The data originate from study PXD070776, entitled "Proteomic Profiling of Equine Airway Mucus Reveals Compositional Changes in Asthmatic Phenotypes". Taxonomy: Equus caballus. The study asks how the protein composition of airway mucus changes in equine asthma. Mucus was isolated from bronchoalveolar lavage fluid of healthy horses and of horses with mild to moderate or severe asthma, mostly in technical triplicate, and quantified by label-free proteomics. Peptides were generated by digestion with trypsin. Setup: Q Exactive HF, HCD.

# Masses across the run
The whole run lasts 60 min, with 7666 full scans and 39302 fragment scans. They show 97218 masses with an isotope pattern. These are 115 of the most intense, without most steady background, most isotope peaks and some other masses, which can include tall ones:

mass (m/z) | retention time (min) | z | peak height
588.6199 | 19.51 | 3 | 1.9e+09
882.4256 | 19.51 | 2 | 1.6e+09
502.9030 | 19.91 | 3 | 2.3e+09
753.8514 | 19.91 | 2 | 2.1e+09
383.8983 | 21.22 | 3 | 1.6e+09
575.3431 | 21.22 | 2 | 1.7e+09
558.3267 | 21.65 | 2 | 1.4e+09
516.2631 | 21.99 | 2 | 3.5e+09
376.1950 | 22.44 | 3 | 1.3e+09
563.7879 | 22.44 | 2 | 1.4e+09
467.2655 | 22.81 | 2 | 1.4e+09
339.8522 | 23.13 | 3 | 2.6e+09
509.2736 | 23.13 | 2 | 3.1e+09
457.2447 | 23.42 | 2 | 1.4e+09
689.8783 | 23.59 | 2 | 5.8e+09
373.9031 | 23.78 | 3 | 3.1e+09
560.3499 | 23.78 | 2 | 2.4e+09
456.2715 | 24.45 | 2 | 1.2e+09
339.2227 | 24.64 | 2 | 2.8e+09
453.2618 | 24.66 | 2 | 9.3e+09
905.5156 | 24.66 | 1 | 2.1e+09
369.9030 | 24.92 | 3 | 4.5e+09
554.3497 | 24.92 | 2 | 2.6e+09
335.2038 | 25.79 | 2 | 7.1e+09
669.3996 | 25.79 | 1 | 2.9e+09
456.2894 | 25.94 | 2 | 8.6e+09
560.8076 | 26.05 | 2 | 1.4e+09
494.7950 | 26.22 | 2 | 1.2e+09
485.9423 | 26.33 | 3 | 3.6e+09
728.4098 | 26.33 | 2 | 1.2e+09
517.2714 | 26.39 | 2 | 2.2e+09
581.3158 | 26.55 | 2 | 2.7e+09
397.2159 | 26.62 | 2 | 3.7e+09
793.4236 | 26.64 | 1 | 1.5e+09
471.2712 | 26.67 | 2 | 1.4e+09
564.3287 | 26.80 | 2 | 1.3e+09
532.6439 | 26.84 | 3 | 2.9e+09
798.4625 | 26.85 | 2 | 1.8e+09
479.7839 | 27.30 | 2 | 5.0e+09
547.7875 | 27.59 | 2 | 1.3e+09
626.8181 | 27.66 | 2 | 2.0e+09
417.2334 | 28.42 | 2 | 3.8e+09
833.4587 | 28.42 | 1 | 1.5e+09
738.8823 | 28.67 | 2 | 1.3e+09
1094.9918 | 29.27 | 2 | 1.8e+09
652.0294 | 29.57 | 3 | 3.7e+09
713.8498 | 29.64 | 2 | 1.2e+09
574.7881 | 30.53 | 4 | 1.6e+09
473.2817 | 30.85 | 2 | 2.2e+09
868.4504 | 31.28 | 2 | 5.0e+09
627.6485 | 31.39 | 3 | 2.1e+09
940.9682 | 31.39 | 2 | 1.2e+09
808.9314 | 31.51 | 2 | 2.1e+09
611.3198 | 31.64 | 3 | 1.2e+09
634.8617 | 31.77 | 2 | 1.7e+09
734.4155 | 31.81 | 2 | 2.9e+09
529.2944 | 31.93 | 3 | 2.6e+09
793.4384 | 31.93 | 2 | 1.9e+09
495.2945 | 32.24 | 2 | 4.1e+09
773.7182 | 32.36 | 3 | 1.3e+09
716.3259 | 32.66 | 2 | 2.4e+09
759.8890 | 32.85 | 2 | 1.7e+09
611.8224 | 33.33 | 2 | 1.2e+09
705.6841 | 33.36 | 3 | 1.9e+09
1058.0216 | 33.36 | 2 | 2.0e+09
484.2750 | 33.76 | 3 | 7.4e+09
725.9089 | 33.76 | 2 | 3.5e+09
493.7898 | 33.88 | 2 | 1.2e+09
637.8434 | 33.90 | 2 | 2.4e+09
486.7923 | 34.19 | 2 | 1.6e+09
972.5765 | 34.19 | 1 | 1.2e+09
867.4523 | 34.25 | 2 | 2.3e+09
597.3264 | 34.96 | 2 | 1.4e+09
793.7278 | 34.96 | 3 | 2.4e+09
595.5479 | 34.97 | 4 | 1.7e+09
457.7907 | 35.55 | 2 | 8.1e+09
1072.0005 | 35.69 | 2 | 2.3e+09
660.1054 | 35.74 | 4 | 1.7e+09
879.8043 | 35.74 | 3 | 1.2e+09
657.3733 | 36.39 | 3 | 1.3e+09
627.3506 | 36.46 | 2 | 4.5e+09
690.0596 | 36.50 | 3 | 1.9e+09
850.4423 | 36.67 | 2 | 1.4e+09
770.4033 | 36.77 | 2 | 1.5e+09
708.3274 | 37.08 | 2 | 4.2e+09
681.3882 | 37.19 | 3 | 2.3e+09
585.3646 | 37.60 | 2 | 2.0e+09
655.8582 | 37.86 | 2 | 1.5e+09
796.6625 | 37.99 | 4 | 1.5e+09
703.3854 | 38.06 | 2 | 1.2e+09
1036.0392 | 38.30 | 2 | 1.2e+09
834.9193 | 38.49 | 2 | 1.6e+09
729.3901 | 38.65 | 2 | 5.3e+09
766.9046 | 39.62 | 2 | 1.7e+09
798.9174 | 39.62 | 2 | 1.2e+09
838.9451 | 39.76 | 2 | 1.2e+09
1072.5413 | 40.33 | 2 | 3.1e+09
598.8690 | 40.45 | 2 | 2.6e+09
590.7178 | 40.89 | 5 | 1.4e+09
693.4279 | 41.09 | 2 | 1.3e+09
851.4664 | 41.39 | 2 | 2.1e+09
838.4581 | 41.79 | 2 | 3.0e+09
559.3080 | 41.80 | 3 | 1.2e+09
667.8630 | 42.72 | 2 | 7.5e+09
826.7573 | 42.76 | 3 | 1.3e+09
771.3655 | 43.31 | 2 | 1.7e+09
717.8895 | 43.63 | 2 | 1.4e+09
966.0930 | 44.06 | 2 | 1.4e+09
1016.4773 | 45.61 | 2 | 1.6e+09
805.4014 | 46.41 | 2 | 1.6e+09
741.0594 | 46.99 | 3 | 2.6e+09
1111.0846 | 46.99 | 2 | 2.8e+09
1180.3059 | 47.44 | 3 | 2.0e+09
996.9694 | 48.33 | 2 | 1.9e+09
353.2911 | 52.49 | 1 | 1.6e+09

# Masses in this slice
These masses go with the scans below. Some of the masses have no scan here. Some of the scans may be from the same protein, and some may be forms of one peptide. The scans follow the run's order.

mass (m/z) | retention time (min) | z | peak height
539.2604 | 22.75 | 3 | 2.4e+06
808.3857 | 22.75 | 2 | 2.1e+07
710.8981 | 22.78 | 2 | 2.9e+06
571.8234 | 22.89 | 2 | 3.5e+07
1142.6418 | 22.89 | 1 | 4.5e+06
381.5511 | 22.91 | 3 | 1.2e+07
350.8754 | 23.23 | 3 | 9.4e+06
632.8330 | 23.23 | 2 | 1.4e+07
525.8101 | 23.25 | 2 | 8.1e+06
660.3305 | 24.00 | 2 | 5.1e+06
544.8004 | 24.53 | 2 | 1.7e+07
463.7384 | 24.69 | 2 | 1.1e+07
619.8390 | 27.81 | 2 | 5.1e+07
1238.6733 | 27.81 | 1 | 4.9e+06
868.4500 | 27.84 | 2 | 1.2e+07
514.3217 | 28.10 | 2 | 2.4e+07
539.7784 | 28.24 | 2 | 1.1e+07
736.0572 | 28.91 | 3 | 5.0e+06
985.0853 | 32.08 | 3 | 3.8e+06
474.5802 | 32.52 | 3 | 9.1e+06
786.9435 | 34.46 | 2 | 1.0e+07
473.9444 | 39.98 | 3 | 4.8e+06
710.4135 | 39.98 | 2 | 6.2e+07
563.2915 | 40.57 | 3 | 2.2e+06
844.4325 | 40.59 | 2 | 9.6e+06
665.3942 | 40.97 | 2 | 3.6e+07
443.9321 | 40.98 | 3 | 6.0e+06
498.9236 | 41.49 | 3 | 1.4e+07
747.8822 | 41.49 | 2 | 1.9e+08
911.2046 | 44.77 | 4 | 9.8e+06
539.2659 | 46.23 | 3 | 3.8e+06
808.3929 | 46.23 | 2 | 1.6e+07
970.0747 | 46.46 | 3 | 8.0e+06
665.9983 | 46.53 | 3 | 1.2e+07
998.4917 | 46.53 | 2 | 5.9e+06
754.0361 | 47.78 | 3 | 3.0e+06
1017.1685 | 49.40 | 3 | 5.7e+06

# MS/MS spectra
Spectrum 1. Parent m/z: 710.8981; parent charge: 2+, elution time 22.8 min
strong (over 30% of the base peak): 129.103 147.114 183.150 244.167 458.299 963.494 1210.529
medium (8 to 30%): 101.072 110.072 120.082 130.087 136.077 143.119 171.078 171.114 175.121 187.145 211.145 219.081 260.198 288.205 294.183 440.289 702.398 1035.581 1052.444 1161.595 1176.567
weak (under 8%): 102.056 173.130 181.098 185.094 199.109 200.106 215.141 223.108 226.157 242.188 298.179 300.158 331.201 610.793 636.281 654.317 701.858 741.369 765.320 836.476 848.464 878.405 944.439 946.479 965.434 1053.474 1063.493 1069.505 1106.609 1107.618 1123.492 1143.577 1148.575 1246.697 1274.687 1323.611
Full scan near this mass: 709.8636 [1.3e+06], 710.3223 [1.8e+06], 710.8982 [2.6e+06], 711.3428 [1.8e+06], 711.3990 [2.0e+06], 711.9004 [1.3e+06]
Top hit: RLLYNSTDPTLK
Assignment confidence: 0.80
Could also be: something else - 0.20
From: Myosin IG (MYO1G, F7AMC4), if the peptide is right
Identified fragments:
129.10	y_1-H2O
130.09	y_1-NH3
136.08	imm. Y
147.11	y_1
242.19	y_2-H2O
260.20	y_2
440.29	y_4-H2O
458.30	y_4
848.46	b_7
963.49	b_8
1143.58	b_10-H2O
1161.60	b_10
1274.69	b_11

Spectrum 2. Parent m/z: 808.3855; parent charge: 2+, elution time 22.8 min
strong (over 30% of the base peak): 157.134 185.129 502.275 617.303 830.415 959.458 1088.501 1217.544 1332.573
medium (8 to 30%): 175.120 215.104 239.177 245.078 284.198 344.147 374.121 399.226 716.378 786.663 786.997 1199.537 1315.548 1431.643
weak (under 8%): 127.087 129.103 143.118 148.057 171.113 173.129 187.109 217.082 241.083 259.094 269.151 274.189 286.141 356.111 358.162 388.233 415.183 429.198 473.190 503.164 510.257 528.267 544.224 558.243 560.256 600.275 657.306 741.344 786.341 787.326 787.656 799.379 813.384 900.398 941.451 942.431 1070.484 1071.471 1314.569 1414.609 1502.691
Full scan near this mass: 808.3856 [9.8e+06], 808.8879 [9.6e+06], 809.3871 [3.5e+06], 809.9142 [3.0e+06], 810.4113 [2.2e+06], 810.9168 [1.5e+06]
Top hit: LAVDEEENVDNNVR
Assignment confidence: 0.99
Could also be: none
From: Transferrin receptor protein 1 (TFRC, Q2V905)
Identified fragments:
143.12	internal AV-CO
157.13	a_2
171.11	internal AV
175.12	y_1
185.13	b_2
187.11	internal VD-CO
215.10	internal VD
217.08	internal DE-CO
241.08	internal EE-H2O
245.08	internal DE
259.09	internal EE
274.19	y_2
284.20	b_3
286.14	internal AVD
344.15	internal VDE
356.11	internal DEE-H2O
374.12	internal DEE
388.23	y_3
399.23	b_4
415.18	internal AVDE
473.19	internal VDEE
502.28	y_4
503.16	internal DEEE
510.26	b_5-H2O
528.27	b_5
600.28	y_5-NH3
617.30	y_5
657.31	b_6
716.38	y_6
799.38	precursor-H2O 2+
813.38	y_7-NH3
830.42	y_7
900.40	b_8
941.45	y_8-H2O
942.43	y_8-NH3
959.46	y_8
1070.48	y_9-H2O
1071.47	y_9-NH3
1088.50	y_9
1199.54	y_10-H2O
1217.54	y_10
1314.57	y_11-H2O
1315.55	y_11-NH3
1332.57	y_11
1414.61	y_12-NH3
1431.64	y_12
1502.69	y_13

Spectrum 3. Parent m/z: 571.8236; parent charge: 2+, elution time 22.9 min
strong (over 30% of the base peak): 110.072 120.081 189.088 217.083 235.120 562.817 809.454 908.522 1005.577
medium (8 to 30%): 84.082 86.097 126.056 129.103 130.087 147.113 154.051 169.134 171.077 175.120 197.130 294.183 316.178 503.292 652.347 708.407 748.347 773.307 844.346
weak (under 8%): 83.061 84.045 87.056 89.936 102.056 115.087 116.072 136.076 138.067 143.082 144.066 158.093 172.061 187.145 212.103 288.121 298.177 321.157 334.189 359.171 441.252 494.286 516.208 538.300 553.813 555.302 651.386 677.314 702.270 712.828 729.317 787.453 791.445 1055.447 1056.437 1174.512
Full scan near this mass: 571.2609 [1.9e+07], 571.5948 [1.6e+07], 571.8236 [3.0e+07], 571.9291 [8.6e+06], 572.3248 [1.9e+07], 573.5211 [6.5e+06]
Top hit: HPVTGLSLYR
Assignment confidence: 0.99
Could also be: none
From: Transferrin receptor protein 1 (TFRC, Q2V905)
Identified fragments:
86.10	imm. L/I
110.07	imm. H
136.08	imm. Y
158.09	y_1-NH3
169.13	internal PV-CO
175.12	y_1
197.13	internal PV
235.12	b_2
298.18	internal PVT
316.18	b_3-H2O
321.16	y_2-NH3
334.19	b_3
494.29	y_9-H2O 2+
503.29	y_9 2+
538.30	y_4
562.82	precursor-H2O 2+
651.39	y_5
708.41	y_6
787.45	b_8-H2O
791.45	y_7-H2O
809.45	y_7
908.52	y_8
1005.58	y_9

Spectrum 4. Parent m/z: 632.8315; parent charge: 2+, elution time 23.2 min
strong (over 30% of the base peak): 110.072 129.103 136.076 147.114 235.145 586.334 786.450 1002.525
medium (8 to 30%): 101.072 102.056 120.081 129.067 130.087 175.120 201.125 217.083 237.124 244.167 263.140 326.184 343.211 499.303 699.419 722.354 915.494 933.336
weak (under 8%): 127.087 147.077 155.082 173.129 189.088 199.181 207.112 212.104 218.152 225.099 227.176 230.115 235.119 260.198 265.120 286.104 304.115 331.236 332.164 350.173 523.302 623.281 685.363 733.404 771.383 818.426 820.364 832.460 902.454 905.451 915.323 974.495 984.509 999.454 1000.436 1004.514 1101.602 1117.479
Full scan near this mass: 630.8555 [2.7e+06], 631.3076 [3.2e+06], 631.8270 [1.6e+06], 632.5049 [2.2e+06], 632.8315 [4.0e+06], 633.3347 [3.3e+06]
Top hit: YVSESISGVPAR
Assignment confidence: 0.99
Could also be: none
From: Ig-like domain-containing protein (F6ZK72)
Identified fragments:
102.06	imm. E
136.08	imm. Y
173.13	internal SI-CO
175.12	y_1
189.09	internal SE-CO
201.13	internal SI
217.08	internal SE
235.15	a_2
263.14	b_2
286.10	internal SES-H2O
304.12	internal SES
326.18	y_3-NH3
332.16	b_3-H2O
343.21	y_3
350.17	b_3
499.30	y_5
586.33	y_6
699.42	y_7
786.45	y_8
915.49	y_9
984.51	y_10-H2O
1002.53	y_10
1101.60	y_11

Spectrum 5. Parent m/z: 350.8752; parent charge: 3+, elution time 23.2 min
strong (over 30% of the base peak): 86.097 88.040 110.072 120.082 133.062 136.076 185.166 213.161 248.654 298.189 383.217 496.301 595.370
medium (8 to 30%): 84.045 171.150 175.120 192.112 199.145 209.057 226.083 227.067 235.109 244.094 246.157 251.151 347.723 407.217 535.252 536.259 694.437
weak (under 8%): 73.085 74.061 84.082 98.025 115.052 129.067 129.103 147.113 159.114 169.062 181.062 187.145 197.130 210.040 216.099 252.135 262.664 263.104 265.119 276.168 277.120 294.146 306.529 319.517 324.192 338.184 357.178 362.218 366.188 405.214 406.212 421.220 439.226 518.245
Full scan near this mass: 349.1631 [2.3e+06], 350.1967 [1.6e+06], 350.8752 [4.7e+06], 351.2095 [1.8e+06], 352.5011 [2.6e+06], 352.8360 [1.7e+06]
Top hit: DQLVVLHAR
Assignment confidence: 0.99
Could also be: none
From: Myosin IG (MYO1G, F7AMC4)
Identified fragments:
84.05	imm. Q-NH3
86.10	imm. L/I
88.04	a_1
110.07	imm. H
171.15	internal VV-CO
175.12	y_1
185.17	internal LV-CO
192.11	y_3 2+
199.15	internal VV
213.16	internal LV
216.10	a_2
226.08	b_2-H2O
227.07	b_2-NH3
244.09	b_2
246.16	y_2
248.65	y_4 2+
251.15	internal LH
298.19	y_5 2+
347.72	y_6 2+
357.18	b_3
366.19	y_3-NH3
383.22	y_3
496.30	y_4
595.37	y_5
694.44	y_6

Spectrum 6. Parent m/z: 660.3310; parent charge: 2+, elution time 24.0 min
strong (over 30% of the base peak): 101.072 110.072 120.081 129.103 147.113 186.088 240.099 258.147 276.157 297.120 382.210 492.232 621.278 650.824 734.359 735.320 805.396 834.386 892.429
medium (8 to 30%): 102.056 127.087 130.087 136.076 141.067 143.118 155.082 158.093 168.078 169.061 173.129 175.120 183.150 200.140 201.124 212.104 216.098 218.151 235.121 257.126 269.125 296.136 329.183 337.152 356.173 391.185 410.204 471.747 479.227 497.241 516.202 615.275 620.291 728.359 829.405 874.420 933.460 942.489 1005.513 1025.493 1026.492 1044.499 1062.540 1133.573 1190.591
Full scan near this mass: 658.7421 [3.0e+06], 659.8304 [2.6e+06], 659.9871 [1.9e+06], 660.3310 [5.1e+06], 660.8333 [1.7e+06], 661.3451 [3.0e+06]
Top hit: QGAGLSALETDEK isolated at M+1
Assignment confidence: 0.99
Could also be: none
From: Myosin IG (MYO1G, F7AMC4)
Identified fragments:
101.07	a_1
102.06	imm. E
129.10	y_1-H2O
130.09	y_1-NH3
147.11	y_1
158.09	a_2
168.08	b_2-H2O
169.06	b_2-NH3
173.13	internal LS-CO
186.09	b_2
201.12	internal LS
240.10	b_3-NH3
257.13	b_3
258.15	y_2-H2O
276.16	y_2
296.14	b_4-H2O
297.12	b_4-NH3
329.18	internal AGLS
391.19	y_3
410.20	b_5-NH3
492.23	y_4
497.24	b_6-NH3
621.28	y_5
650.82	precursor-H2O 2+
734.36	y_6
805.40	y_7
874.42	y_8-H2O
892.43	y_8
1005.51	y_9
1025.49	b_11-H2O
1026.49	b_11-H2O isotope
1062.54	y_10
1133.57	y_11
1190.59	y_12

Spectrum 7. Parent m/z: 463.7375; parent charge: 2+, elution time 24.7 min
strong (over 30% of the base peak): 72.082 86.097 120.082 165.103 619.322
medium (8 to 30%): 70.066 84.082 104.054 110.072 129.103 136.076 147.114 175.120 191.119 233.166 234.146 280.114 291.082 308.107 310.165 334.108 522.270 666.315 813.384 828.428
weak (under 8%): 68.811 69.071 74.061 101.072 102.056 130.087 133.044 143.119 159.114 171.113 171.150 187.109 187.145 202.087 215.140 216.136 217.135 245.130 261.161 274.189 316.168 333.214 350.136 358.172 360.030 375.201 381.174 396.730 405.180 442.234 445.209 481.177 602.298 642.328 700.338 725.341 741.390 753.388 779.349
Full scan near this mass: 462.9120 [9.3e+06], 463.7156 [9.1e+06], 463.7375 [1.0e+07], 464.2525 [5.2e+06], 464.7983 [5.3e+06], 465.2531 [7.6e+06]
Top hit: IFSDMVSK
Assignment confidence: 0.98
Could also be: none
From: Transferrin receptor protein 1 (TFRC, Q2V905)
Identified fragments:
72.08	imm. V
84.08	imm. K-NH3
86.10	imm. L/I
104.05	imm. M
120.08	imm. F
129.10	y_1-H2O
130.09	y_1-NH3
147.11	y_1
159.11	internal VS-CO
187.11	internal VS
216.14	y_2-H2O
233.17	a_2
234.15	y_2
261.16	b_2
333.21	y_3
334.11	internal SDM
350.14	internal FSD
445.21	b_4-H2O
481.18	internal FSDM
666.32	y_6
813.38	y_7
Probably mixed in: FC(cam)PFAER [z=2] - y_1 175.12, b_2 308.11, y_3 375.20, y_4 522.27, y_5 619.32, y_6 779.35

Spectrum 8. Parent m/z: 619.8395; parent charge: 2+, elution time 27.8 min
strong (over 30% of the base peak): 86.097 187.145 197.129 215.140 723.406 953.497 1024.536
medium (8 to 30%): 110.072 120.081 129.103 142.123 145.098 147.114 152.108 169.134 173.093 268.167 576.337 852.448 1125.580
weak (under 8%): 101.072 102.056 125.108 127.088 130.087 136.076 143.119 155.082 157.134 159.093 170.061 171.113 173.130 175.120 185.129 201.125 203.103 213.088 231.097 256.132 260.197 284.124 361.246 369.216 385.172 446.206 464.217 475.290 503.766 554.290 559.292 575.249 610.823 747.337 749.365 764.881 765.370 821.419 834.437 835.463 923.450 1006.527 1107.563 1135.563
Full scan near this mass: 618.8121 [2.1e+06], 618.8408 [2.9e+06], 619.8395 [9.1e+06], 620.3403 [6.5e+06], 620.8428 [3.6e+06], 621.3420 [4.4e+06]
Top hit: LTATEFTNTIK
Assignment confidence: 0.99
Could also be: none
From: Transferrin receptor protein 1 (TFRC, Q2V905)
Identified fragments:
86.10	imm. L/I
102.06	imm. E
120.08	imm. F
129.10	y_1-H2O
130.09	y_1-NH3
145.10	internal TA-CO
147.11	y_1
155.08	internal TA-H2O
173.09	internal TA
187.15	a_2
197.13	b_2-H2O
203.10	internal TE-CO
213.09	internal TE-H2O
215.14	b_2
231.10	internal TE
260.20	y_2
268.17	b_3-H2O
361.25	y_3
369.22	b_4-H2O
464.22	internal FTNT
475.29	y_4
503.77	y_9-H2O 2+
554.29	y_10-H2O 2+
576.34	y_5
723.41	y_6
834.44	y_7-H2O
852.45	y_7
953.50	y_8
1006.53	y_9-H2O
1024.54	y_9
1107.56	y_10-H2O
1125.58	y_10

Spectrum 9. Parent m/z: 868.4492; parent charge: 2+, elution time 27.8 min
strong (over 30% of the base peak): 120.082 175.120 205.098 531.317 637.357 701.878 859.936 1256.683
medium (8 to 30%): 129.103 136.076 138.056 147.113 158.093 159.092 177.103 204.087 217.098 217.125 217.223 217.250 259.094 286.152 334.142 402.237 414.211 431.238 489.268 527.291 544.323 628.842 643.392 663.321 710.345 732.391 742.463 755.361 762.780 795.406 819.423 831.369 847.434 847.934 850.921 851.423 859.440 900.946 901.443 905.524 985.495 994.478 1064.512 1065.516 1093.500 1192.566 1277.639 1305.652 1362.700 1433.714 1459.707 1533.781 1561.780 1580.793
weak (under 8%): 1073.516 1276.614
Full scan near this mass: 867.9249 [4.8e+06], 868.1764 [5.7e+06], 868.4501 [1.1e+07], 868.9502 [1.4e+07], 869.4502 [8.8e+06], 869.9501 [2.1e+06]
Top hit: GFEEPDRYVVIGAQR
Assignment confidence: 0.99
Could also be: none
From: Transferrin receptor protein 1 (TFRC, Q2V905)
Identified fragments:
120.08	imm. F
136.08	imm. Y
158.09	y_1-NH3
175.12	y_1
177.10	a_2
205.10	b_2
259.09	internal EE
286.15	y_2-NH3
334.14	b_3
414.21	y_4-NH3
431.24	y_4
527.29	y_5-NH3
531.32	y_9 2+
544.32	y_5
628.84	y_11-NH3 2+
637.36	y_11 2+
643.39	y_6
701.88	y_12 2+
742.46	y_7
831.37	b_7
859.44	precursor-H2O 2+
859.94	precursor-NH3 2+
905.52	y_8
1093.50	b_9
1192.57	b_10
1256.68	y_11-NH3
1305.65	b_11
1433.71	b_13
1533.78	a_14
1561.78	b_14

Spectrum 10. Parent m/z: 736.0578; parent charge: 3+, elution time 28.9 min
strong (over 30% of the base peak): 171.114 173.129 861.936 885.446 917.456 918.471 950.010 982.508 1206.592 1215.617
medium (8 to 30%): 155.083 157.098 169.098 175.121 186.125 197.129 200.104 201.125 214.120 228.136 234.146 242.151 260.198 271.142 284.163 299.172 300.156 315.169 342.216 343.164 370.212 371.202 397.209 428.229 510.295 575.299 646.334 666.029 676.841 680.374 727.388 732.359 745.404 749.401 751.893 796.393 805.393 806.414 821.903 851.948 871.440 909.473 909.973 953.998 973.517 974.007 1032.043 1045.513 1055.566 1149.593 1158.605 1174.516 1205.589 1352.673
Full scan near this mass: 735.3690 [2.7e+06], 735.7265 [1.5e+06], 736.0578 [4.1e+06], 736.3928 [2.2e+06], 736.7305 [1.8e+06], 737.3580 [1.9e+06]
Top hit: AAVGALLEQHGLQGDVAFGHSK isolated at M+1
Assignment confidence: 0.99
Could also be: none
From: Myosin IG (MYO1G, F7AMC4)
Identified fragments:
157.10	internal VG
171.11	internal AV
228.14	internal AVG
234.15	y_2
242.15	b_3
299.17	b_4
342.22	a_5
343.16	internal GDVA
370.21	b_5
371.20	y_3
428.23	y_4
575.30	y_5
646.33	y_6
676.84	y_13 2+
727.39	y_7-H2O
732.36	y_14-NH3 2+
745.40	y_7
796.39	y_15-H2O 2+
805.39	y_15 2+
861.94	y_16 2+
909.47	b_19-NH3 2+
909.97	y_17-NH3 2+
917.46	y_9
918.47	y_17 2+
954.00	y_18 2+
973.52	b_10-NH3
982.51	y_19 2+
1032.04	y_20 2+
1045.51	y_10
1158.61	y_11
1215.62	y_12
1352.67	y_13

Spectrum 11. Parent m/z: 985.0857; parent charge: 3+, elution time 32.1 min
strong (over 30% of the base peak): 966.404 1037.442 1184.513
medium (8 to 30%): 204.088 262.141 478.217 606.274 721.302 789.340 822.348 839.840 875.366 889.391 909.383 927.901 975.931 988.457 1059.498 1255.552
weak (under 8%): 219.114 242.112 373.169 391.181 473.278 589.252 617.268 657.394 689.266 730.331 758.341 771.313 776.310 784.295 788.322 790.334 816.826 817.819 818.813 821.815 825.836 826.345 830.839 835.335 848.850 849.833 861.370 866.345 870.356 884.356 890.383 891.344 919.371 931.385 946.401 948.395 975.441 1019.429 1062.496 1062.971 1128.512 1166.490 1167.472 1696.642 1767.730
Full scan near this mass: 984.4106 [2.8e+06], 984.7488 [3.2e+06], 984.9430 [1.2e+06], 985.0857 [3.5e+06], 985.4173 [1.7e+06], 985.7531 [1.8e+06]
Top hit: LSESGFHMVACSSTGTCAFAGSTDQSEDK
Assignment confidence: 0.99
Could also be: none
From: Potassium channel tetramerization domain containing 12 (KCTD12, A0A5F5PZS2)
Identified fragments:
219.11	internal AF
262.14	y_2
373.17	y_3-H2O
391.18	y_3
478.22	y_4
589.25	y_5-NH3
606.27	y_5
721.30	y_6
758.34	b_7
789.34	b_16-H2O 2+
822.35	y_7
875.37	y_26 3+
889.39	b_8
909.38	y_8
948.40	y_9-H2O
966.40	y_9
988.46	b_9
1019.43	y_10-H2O
1037.44	y_10
1059.50	b_10
1166.49	y_11-H2O
1167.47	y_11-NH3
1184.51	y_11
1255.55	y_12

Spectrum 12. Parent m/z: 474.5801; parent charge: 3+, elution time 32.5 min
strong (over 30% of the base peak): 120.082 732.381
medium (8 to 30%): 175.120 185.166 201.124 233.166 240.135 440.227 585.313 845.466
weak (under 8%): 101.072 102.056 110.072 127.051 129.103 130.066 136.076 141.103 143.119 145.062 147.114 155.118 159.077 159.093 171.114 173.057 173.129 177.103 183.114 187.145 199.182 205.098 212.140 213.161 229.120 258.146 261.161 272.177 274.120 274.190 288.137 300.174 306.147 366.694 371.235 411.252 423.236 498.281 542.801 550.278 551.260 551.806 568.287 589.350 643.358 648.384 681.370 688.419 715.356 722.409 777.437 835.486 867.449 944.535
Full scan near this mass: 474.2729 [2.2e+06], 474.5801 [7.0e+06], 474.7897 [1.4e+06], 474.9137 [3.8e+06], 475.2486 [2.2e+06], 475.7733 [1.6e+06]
Top hit: DGFGTVLFSSHVR
Assignment confidence: 0.99
Could also be: none
From: Myosin IG (MYO1G, F7AMC4)
Identified fragments:
110.07	imm. H
120.08	imm. F
145.06	a_2
159.08	internal GT
173.06	b_2
173.13	internal TV-CO
175.12	y_1
177.10	internal GF-CO
183.11	internal TV-H2O
185.17	internal VL-CO
201.12	internal TV
205.10	internal GF
213.16	internal VL
233.17	internal LF-CO
240.14	internal GTV-H2O
258.15	internal GTV
261.16	internal LF
274.19	y_2
288.14	internal FGT-H2O
306.15	internal FGT
366.69	y_6 2+
411.25	y_3
423.24	y_7 2+
498.28	y_4
542.80	y_10-H2O 2+
551.81	y_10 2+
568.29	y_5-NH3
585.31	y_5
715.36	y_6-NH3
732.38	y_6
845.47	y_7
944.54	y_8

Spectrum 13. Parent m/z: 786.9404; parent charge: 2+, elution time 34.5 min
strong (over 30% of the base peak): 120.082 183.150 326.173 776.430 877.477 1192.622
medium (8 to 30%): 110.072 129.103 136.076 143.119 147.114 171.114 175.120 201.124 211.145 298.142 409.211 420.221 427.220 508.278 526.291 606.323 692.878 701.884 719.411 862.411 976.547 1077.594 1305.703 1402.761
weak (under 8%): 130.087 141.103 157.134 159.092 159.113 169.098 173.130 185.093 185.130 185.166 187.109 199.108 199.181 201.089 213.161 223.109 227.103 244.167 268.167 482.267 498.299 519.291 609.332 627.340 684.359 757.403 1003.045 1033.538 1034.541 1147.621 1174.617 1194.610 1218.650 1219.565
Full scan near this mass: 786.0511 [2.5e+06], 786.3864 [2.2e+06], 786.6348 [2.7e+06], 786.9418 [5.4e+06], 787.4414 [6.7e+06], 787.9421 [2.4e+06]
Top hit: AVPLDTVTGLSVTSGR
Assignment confidence: 0.99
Could also be: none
From: Myosin IG (MYO1G, F7AMC4)
Identified fragments:
143.12	a_2
159.11	internal SV-CO
169.10	internal SV-H2O
171.11	b_2
173.13	internal TV-CO
175.12	y_1
183.15	internal PL-CO
187.11	internal SV
201.12	internal TV
211.15	internal PL
268.17	b_3
326.17	internal PLD
420.22	y_4
427.22	internal PLDT
519.29	y_5
526.29	internal PLDTV
606.32	y_6
627.34	internal PLDTVT
692.88	y_14-H2O 2+
701.88	y_14 2+
719.41	y_7
776.43	y_8
877.48	y_9
976.55	y_10
1077.59	y_11
1174.62	y_12-H2O
1192.62	y_12
1305.70	y_13
1402.76	y_14

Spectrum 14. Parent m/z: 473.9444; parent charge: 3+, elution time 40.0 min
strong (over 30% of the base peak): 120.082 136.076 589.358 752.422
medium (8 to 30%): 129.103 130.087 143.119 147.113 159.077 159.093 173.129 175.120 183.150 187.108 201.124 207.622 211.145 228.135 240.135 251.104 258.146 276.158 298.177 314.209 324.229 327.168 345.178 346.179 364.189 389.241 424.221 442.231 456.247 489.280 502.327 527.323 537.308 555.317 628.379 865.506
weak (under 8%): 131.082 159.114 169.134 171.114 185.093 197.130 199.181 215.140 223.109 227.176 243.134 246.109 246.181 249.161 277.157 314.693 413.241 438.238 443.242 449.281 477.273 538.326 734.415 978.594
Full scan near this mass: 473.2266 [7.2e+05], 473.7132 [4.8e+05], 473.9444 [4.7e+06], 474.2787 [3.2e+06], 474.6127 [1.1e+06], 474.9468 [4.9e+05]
Top hit: VSASPLLYSLIEK
Assignment confidence: 0.99
Could also be: none
From: Transferrin receptor protein 1 (TFRC, Q2V905)
Identified fragments:
129.10	y_1-H2O
130.09	y_1-NH3
131.08	internal SA-CO
136.08	imm. Y
147.11	y_1
159.08	internal SA
159.11	a_2
173.13	internal SL-CO
183.15	internal PL-CO
185.09	internal SP
187.11	b_2
199.18	internal LL-CO
201.12	internal SL
211.15	internal PL
215.14	internal IE-CO
223.11	internal YS-CO
227.18	internal LL
240.14	b_3-H2O
243.13	internal IE
246.11	internal SAS
249.16	internal LY-CO
251.10	internal YS
258.15	b_3
276.16	y_2
277.16	internal LY
298.18	internal SPL
314.21	internal SLI
324.23	internal PLL
327.17	b_4-H2O
345.18	b_4
346.18	internal LYS-H2O
364.19	internal LYS
389.24	y_3
424.22	b_5-H2O
442.23	b_5
477.27	internal LLYS
502.33	y_4
527.32	a_6
537.31	b_6-H2O
538.33	y_9 2+
555.32	b_6
589.36	y_5
734.42	y_6-H2O
752.42	y_6
865.51	y_7
978.59	y_8

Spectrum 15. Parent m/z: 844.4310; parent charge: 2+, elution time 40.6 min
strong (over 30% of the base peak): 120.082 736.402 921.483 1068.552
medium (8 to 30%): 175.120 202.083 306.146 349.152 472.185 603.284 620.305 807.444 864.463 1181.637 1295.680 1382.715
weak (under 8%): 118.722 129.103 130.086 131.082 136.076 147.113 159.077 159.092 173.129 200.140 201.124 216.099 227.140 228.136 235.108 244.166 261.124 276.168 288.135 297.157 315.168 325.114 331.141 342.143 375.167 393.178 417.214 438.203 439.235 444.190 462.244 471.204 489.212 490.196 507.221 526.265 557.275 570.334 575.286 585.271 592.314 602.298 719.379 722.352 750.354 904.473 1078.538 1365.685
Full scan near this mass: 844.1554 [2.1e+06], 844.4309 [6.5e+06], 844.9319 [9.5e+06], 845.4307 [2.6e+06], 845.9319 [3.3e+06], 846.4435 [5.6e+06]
Top hit: SAFSNLFGGAPLSYTR
Assignment confidence: 0.99
Could also be: none
From: Transferrin receptor protein 1 (TFRC, Q2V905)
Identified fragments:
120.08	imm. F
131.08	a_2
136.08	imm. Y
159.08	b_2
173.13	internal LS-CO
175.12	y_1
200.14	internal NL-CO
201.12	internal LS
202.08	internal SN
228.14	internal NL
235.11	internal FS
276.17	y_2
288.14	b_3-H2O
297.16	internal SNL-H2O
306.15	b_3
315.17	internal SNL
331.14	internal FSN-H2O
349.15	internal FSN
375.17	b_4-H2O
393.18	b_4
439.24	y_3
489.21	b_5-H2O
490.20	b_5-NH3
507.22	b_5
526.27	y_4
592.31	a_6
602.30	b_6-H2O
603.28	b_6-NH3
620.31	b_6
719.38	y_6-NH3
736.40	y_6
750.35	b_7-NH3
807.44	y_7
864.46	y_8
921.48	y_9
1068.55	y_10
1181.64	y_11
1295.68	y_12
1365.69	y_13-NH3
1382.72	y_13

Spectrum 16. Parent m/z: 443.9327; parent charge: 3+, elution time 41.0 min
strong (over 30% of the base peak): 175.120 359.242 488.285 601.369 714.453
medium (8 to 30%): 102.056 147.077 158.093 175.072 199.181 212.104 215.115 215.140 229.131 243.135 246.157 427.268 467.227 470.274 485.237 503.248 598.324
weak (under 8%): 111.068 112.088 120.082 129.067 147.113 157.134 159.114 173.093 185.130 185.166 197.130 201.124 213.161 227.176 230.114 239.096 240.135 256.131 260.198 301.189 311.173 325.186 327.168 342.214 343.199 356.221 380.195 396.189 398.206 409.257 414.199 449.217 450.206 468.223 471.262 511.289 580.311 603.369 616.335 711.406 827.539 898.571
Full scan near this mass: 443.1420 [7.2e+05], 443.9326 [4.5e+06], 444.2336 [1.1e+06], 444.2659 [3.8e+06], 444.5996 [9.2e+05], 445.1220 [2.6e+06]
Top hit: SSVGTALLLELAR
Assignment confidence: 0.99
Could also be: none
From: Transferrin receptor protein 1 (TFRC, Q2V905)
Identified fragments:
102.06	imm. E
112.09	imm. R-NH3
147.08	a_2
157.13	internal AL-CO
158.09	y_1-NH3
173.09	internal TA
175.07	b_2
175.12	y_1
185.13	internal AL
199.18	internal LL-CO
212.10	internal GTA-H2O
215.14	internal LE-CO
227.18	internal LL
229.13	y_2-NH3
230.11	internal GTA
243.14	internal LE
246.16	y_2
256.13	b_3-H2O
301.19	y_5 2+
342.21	y_3-NH3
343.20	internal GTAL
356.22	internal LLE
359.24	y_3
414.20	b_5-H2O
470.27	y_4-H2O
471.26	y_4-NH3
485.24	b_6-H2O
488.29	y_4
503.25	b_6
598.32	b_7-H2O
601.37	y_5
616.34	b_7
711.41	b_8-H2O
714.45	y_6
827.54	y_7
898.57	y_8

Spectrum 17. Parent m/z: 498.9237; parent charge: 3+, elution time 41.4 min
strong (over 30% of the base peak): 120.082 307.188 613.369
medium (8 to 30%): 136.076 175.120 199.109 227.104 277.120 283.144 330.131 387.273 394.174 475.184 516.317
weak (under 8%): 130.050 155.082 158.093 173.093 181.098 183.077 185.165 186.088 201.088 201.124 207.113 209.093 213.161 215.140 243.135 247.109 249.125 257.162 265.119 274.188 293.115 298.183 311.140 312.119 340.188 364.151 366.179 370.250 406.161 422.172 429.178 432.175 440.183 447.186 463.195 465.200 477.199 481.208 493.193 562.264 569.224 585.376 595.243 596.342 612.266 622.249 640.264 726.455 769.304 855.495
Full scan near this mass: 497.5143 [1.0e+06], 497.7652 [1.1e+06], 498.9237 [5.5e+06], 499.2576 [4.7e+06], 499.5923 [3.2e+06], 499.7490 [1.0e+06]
Top hit: EAEYFELPELVR
Assignment confidence: 0.99
Could also be: none
From: Potassium channel tetramerization domain containing 12 (KCTD12, A0A5F5PZS2)
Identified fragments:
120.08	imm. F
136.08	imm. Y
158.09	y_1-NH3
173.09	a_2
175.12	y_1
183.08	b_2-H2O
185.17	internal LV-CO
199.11	internal PE-CO
201.09	b_2
209.09	internal PE-H2O
213.16	internal LV
215.14	internal EL-CO
227.10	internal PE
243.14	internal EL
249.13	internal FE-CO
257.16	y_2-NH3
265.12	internal EY-CO
274.19	y_2
277.12	internal FE
283.14	internal YF-CO
293.12	internal EY
298.18	y_5-H2O 2+
307.19	y_5 2+
311.14	internal YF
312.12	b_3-H2O
330.13	b_3
340.19	internal ELP
364.15	internal AEY
370.25	y_3-NH3
387.27	y_3
422.17	internal EYF-H2O
440.18	internal EYF
465.20	a_4
475.18	b_4-H2O
493.19	b_4
516.32	y_4
569.22	internal EYFE
596.34	y_5-NH3
612.27	a_5
613.37	y_5
622.25	b_5-H2O
640.26	b_5
726.46	y_6
769.30	b_6
855.50	y_7

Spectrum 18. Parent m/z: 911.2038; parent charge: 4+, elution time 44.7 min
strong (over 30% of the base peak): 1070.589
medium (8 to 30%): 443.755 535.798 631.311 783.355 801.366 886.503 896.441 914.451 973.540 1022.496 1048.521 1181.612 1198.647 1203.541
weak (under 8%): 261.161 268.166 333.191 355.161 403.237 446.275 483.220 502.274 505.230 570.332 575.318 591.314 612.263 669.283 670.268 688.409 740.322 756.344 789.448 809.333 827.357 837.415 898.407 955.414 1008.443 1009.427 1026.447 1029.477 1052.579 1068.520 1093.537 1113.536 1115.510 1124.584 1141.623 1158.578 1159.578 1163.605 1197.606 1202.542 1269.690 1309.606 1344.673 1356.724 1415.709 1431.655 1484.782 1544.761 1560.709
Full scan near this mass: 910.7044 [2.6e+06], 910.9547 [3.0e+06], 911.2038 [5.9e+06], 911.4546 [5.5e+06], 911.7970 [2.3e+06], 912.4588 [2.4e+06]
Top hit: EGSLGDELLPLGYAEPEQQEGASAGAPSPTLELASR isolated at M+2
Assignment confidence: 0.98
Could also be: none
From: Potassium channel tetramerization domain containing 12 (KCTD12, A0A5F5PZS2)
Identified fragments:
268.17	internal PLG
333.19	y_3
355.16	internal PEQ
443.76	y_8 2+
446.28	y_4
483.22	internal PEQQ
535.80	y_10 2+
575.32	y_5
591.31	y_12-NH3 2+
612.26	internal PEQQE
631.31	internal PLGYAE
669.28	internal PEQQEG
670.27	b_7-H2O
688.41	y_6
783.36	b_8-H2O
789.45	y_7
801.37	b_8
886.50	y_8
896.44	b_9-H2O
914.45	b_9
973.54	y_9
1048.52	y_21 2+
1052.58	y_10-H2O
1070.59	y_10
1124.58	b_11
1141.62	y_11
1163.61	b_12-H2O
1181.61	b_12
1198.65	y_12
1269.69	y_13
1344.67	b_13
1356.72	y_14
1415.71	b_14
1484.78	y_16
1544.76	b_15

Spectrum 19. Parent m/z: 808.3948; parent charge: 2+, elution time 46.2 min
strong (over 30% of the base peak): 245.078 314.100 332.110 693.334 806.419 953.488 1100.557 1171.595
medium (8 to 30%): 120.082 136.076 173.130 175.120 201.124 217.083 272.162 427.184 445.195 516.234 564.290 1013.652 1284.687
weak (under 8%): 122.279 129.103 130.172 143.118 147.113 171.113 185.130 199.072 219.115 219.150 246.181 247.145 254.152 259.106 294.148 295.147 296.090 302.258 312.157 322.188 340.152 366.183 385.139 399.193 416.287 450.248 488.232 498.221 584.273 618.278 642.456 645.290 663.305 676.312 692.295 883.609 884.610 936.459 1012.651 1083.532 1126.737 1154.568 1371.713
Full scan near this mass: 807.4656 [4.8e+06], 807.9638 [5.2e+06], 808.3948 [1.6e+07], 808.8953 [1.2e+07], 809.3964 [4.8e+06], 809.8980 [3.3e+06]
Top hit: DESLAFFIENQFR
Assignment confidence: 0.99
Could also be: none
From: Transferrin receptor protein 1 (TFRC, Q2V905)
Identified fragments:
120.08	imm. F
173.13	internal SL-CO
175.12	y_1
185.13	internal LA
201.12	internal SL
217.08	a_2
219.12	internal AF
245.08	b_2
254.15	internal SLA-H2O
272.16	internal SLA
295.15	internal FF
314.10	b_3-H2O
322.19	y_2
332.11	b_3
366.18	internal AFF
427.18	b_4-H2O
445.20	b_4
450.25	y_3
498.22	b_5-H2O
516.23	b_5
564.29	y_4
645.29	b_6-H2O
663.31	b_6
676.31	y_5-NH3
693.33	y_5
806.42	y_6
936.46	y_7-NH3
953.49	y_7
1083.53	y_8-NH3
1100.56	y_8
1154.57	y_9-NH3
1171.60	y_9
1284.69	y_10
1371.71	y_11

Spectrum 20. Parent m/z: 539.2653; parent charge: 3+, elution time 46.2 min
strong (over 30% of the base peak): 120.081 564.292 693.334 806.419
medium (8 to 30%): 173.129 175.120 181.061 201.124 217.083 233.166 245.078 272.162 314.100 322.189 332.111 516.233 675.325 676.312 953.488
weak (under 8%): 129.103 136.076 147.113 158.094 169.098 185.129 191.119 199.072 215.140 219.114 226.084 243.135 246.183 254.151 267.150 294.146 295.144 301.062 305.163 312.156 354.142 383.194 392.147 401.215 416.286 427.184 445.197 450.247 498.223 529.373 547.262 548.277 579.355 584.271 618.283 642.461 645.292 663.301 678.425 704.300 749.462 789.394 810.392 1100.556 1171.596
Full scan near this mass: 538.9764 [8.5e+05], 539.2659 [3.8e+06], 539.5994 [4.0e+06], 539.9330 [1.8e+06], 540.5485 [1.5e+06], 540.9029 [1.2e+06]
The same neutral mass as scan 19, in a different charge state and at about the same time. The peaks in common include scan 19's y_2, y_3, y_4, y_5, y_6, y_7, y_8 and y_9.
Top hit: DESLAFFIENQFR
Assignment confidence: 0.99
Could also be: none
From: Transferrin receptor protein 1 (TFRC, Q2V905)
Identified fragments:
120.08	imm. F
158.09	y_1-NH3
173.13	internal SL-CO
175.12	y_1
185.13	internal LA
191.12	internal AF-CO
201.12	internal SL
215.14	internal IE-CO
217.08	a_2
219.11	internal AF
243.14	internal IE
245.08	b_2
254.15	internal SLA-H2O
267.15	internal FF-CO
272.16	internal SLA
295.14	internal FF
305.16	y_2-NH3
314.10	b_3-H2O
322.19	y_2
332.11	b_3
427.18	b_4-H2O
445.20	b_4
450.25	y_3
498.22	b_5-H2O
516.23	b_5
547.26	y_4-NH3
564.29	y_4
645.29	b_6-H2O
663.30	b_6
675.33	y_5-H2O
676.31	y_5-NH3
693.33	y_5
789.39	y_6-NH3
806.42	y_6
953.49	y_7
1100.56	y_8
1171.60	y_9

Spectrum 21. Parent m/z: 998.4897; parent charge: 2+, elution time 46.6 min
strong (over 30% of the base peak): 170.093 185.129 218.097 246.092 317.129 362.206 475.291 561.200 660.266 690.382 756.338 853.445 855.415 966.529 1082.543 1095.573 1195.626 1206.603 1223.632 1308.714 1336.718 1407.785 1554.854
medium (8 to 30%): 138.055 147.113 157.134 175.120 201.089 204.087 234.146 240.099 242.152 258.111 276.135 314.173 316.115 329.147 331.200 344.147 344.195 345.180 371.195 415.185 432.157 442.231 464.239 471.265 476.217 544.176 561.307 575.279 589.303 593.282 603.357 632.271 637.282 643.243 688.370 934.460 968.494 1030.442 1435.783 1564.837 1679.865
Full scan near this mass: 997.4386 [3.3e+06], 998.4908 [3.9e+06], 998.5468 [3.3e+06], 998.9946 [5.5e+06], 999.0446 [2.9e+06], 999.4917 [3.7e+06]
Top hit: NMADEVIQEIYSQIQSK
Assignment confidence: 0.99
Could also be: none
From: Transketolase (TKT, A0A9L0SW60)
Identified fragments:
147.11	y_1
218.10	a_2
234.15	y_2
240.10	internal QE-H2O
242.15	internal IQ
246.09	b_2
258.11	internal QE
316.12	internal ADE
317.13	b_3
344.15	internal DEV
344.20	y_3-H2O
345.18	y_3-NH3
362.21	y_3
371.20	internal IQE
415.19	internal ADEV
432.16	b_4
475.29	y_4
544.18	b_5-NH3
561.20	b_5
632.27	a_6
643.24	b_6-NH3
660.27	b_6
690.38	y_6
853.45	y_7
966.53	y_8
1095.57	y_9
1206.60	y_10-NH3
1223.63	y_10
1336.72	y_11
1435.78	y_12
1564.84	y_13
1679.87	y_14
Probably mixed in: LAEQFVLLNLVYETTDK [z=2] - b_2 185.13, b_3 314.17, b_4 442.23, y_4 464.24, b_5 589.30, y_5 593.28, b_6 688.37, y_7 855.42, y_8 968.49, y_9 1082.54, y_10 1195.63, y_11 1308.71, y_12 1407.79, y_13 1554.85

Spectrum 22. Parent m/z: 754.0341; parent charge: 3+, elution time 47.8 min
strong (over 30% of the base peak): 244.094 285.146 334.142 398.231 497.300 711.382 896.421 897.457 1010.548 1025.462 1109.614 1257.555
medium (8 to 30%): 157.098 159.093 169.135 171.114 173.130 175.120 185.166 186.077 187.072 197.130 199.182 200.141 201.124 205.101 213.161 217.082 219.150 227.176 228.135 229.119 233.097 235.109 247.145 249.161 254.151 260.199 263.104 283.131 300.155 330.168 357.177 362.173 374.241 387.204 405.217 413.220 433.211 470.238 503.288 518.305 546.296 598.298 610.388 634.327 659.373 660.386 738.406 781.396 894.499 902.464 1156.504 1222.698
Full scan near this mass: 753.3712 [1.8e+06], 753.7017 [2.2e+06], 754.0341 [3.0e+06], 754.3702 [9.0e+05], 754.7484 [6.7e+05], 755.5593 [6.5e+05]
Top hit: ADFVLLDQVTMEDFMENLK isolated at M+2
Assignment confidence: 0.99
Could also be: none
From: Myosin IG (MYO1G, F7AMC4)
Identified fragments:
187.07	b_2
260.20	y_2
334.14	b_3
357.18	internal LDQ
362.17	internal DFV
374.24	y_3
405.22	a_4
433.21	b_4
503.29	y_4
546.30	b_5
634.33	y_5
659.37	b_6
781.40	y_6
896.42	y_7
902.46	b_8
1025.46	y_8
1156.50	y_9
1257.56	y_10

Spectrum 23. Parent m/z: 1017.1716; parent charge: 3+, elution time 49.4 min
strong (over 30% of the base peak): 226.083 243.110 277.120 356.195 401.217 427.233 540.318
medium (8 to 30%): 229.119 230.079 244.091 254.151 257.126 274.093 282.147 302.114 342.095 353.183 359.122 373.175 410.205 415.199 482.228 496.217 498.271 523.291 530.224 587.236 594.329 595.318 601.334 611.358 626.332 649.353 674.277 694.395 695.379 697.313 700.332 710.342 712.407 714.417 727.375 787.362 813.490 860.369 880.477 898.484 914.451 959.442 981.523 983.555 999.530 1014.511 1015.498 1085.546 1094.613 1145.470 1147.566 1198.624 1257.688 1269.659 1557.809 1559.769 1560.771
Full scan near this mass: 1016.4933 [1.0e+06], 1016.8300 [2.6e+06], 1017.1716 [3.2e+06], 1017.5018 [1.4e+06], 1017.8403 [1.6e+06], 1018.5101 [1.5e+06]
Top hit: NQLALATWTIQGAANALSGDIWDIDNEF isolated at M+2
Assignment confidence: 0.80
Could also be: something else - 0.20
From: Transferrin receptor protein 1 (TFRC, Q2V905), if the peptide is right
Identified fragments:
226.08	b_2-NH3
229.12	internal DI
230.08	internal DN
243.11	b_2
257.13	internal QGA
277.12	y_2-H2O
302.11	internal WD
356.20	b_3
359.12	internal DNE
373.18	internal LSGD
410.21	b_4-NH3
415.20	internal DIW
427.23	b_4
523.29	b_5-NH3
530.22	internal DIWD
540.32	b_5
594.33	b_6-NH3
611.36	b_6
694.40	b_7-H2O
695.38	b_7-NH3
712.41	b_7
880.48	b_8-H2O
898.48	b_8
981.52	b_9-H2O
999.53	b_9
1094.61	b_10-H2O

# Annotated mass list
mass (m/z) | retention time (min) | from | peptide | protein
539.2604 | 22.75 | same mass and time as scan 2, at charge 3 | LAVDEEENVDNNVR | TFRC
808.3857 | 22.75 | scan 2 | LAVDEEENVDNNVR | TFRC
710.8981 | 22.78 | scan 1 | RLLYNSTDPTLK (uncertain) | MYO1G, if the peptide is right
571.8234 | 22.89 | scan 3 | HPVTGLSLYR | TFRC
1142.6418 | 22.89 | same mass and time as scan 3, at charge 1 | HPVTGLSLYR | TFRC
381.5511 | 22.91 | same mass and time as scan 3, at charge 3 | HPVTGLSLYR | TFRC
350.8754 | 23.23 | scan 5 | DQLVVLHAR | MYO1G
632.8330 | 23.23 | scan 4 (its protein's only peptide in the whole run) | YVSESISGVPAR | Ig-like domain-containing protein (F6ZK72) (rests on one peptide)
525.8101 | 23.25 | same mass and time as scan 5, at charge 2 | DQLVVLHAR | MYO1G
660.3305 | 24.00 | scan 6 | QGAGLSALETDEK isolated at M+1 | MYO1G
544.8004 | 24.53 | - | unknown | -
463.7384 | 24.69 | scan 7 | IFSDMVSK | TFRC
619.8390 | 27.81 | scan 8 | LTATEFTNTIK | TFRC
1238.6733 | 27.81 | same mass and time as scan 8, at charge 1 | LTATEFTNTIK | TFRC
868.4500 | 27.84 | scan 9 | GFEEPDRYVVIGAQR | TFRC
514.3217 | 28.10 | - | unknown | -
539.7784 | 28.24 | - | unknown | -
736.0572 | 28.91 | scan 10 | AAVGALLEQHGLQGDVAFGHSK isolated at M+1 | MYO1G
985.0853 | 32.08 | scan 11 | LSESGFHMVACSSTGTCAFAGSTDQSEDK | KCTD12
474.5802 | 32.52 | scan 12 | DGFGTVLFSSHVR | MYO1G
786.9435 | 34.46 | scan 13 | AVPLDTVTGLSVTSGR | MYO1G
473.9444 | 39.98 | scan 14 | VSASPLLYSLIEK | TFRC
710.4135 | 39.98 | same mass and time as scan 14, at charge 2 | VSASPLLYSLIEK | TFRC
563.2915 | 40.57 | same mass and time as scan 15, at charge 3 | SAFSNLFGGAPLSYTR | TFRC
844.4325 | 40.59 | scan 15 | SAFSNLFGGAPLSYTR | TFRC
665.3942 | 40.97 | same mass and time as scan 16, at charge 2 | SSVGTALLLELAR | TFRC
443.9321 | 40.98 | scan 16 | SSVGTALLLELAR | TFRC
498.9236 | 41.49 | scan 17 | EAEYFELPELVR | KCTD12
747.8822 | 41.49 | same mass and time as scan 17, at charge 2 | EAEYFELPELVR | KCTD12
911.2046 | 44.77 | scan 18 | EGSLGDELLPLGYAEPEQQEGASAGAPSPTLELASR isolated at M+2 | KCTD12
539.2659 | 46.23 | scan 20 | DESLAFFIENQFR | TFRC
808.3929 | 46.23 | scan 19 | DESLAFFIENQFR | TFRC
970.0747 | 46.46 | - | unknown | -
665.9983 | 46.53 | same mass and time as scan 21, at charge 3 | NMADEVIQEIYSQIQSK | TKT
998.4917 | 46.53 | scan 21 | NMADEVIQEIYSQIQSK | TKT
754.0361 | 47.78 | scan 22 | ADFVLLDQVTMEDFMENLK isolated at M+2 | MYO1G
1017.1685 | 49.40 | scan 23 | NQLALATWTIQGAANALSGDIWDIDNEF isolated at M+2 (uncertain) | TFRC, if the peptide is right

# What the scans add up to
- Scans 2, 3, 7, 8, 9, 14, 15, 16, 19 and 20: 9 peptides of Transferrin receptor protein 1 (TFRC, Q2V905). These scans cover residues 6-21, 39-52, 141-151, 168-180, 402-416, 426-446, 503-515 and 522-531 of its 767 residues. Scan 23 may belong here too.
- Scans 5, 6, 10, 12, 13 and 22: 6 peptides of Myosin IG (MYO1G, F7AMC4). These scans cover residues 12-30, 233-245, 718-739, 913-925 and 959-983 of its 1067 residues. Scan 1 may belong here too.
- Scans 11, 17 and 18: 3 peptides of Potassium channel tetramerization domain containing 12 (KCTD12, A0A5F5PZS2). These scans cover residues 116-127, 150-185 and 285-313 of its 326 residues.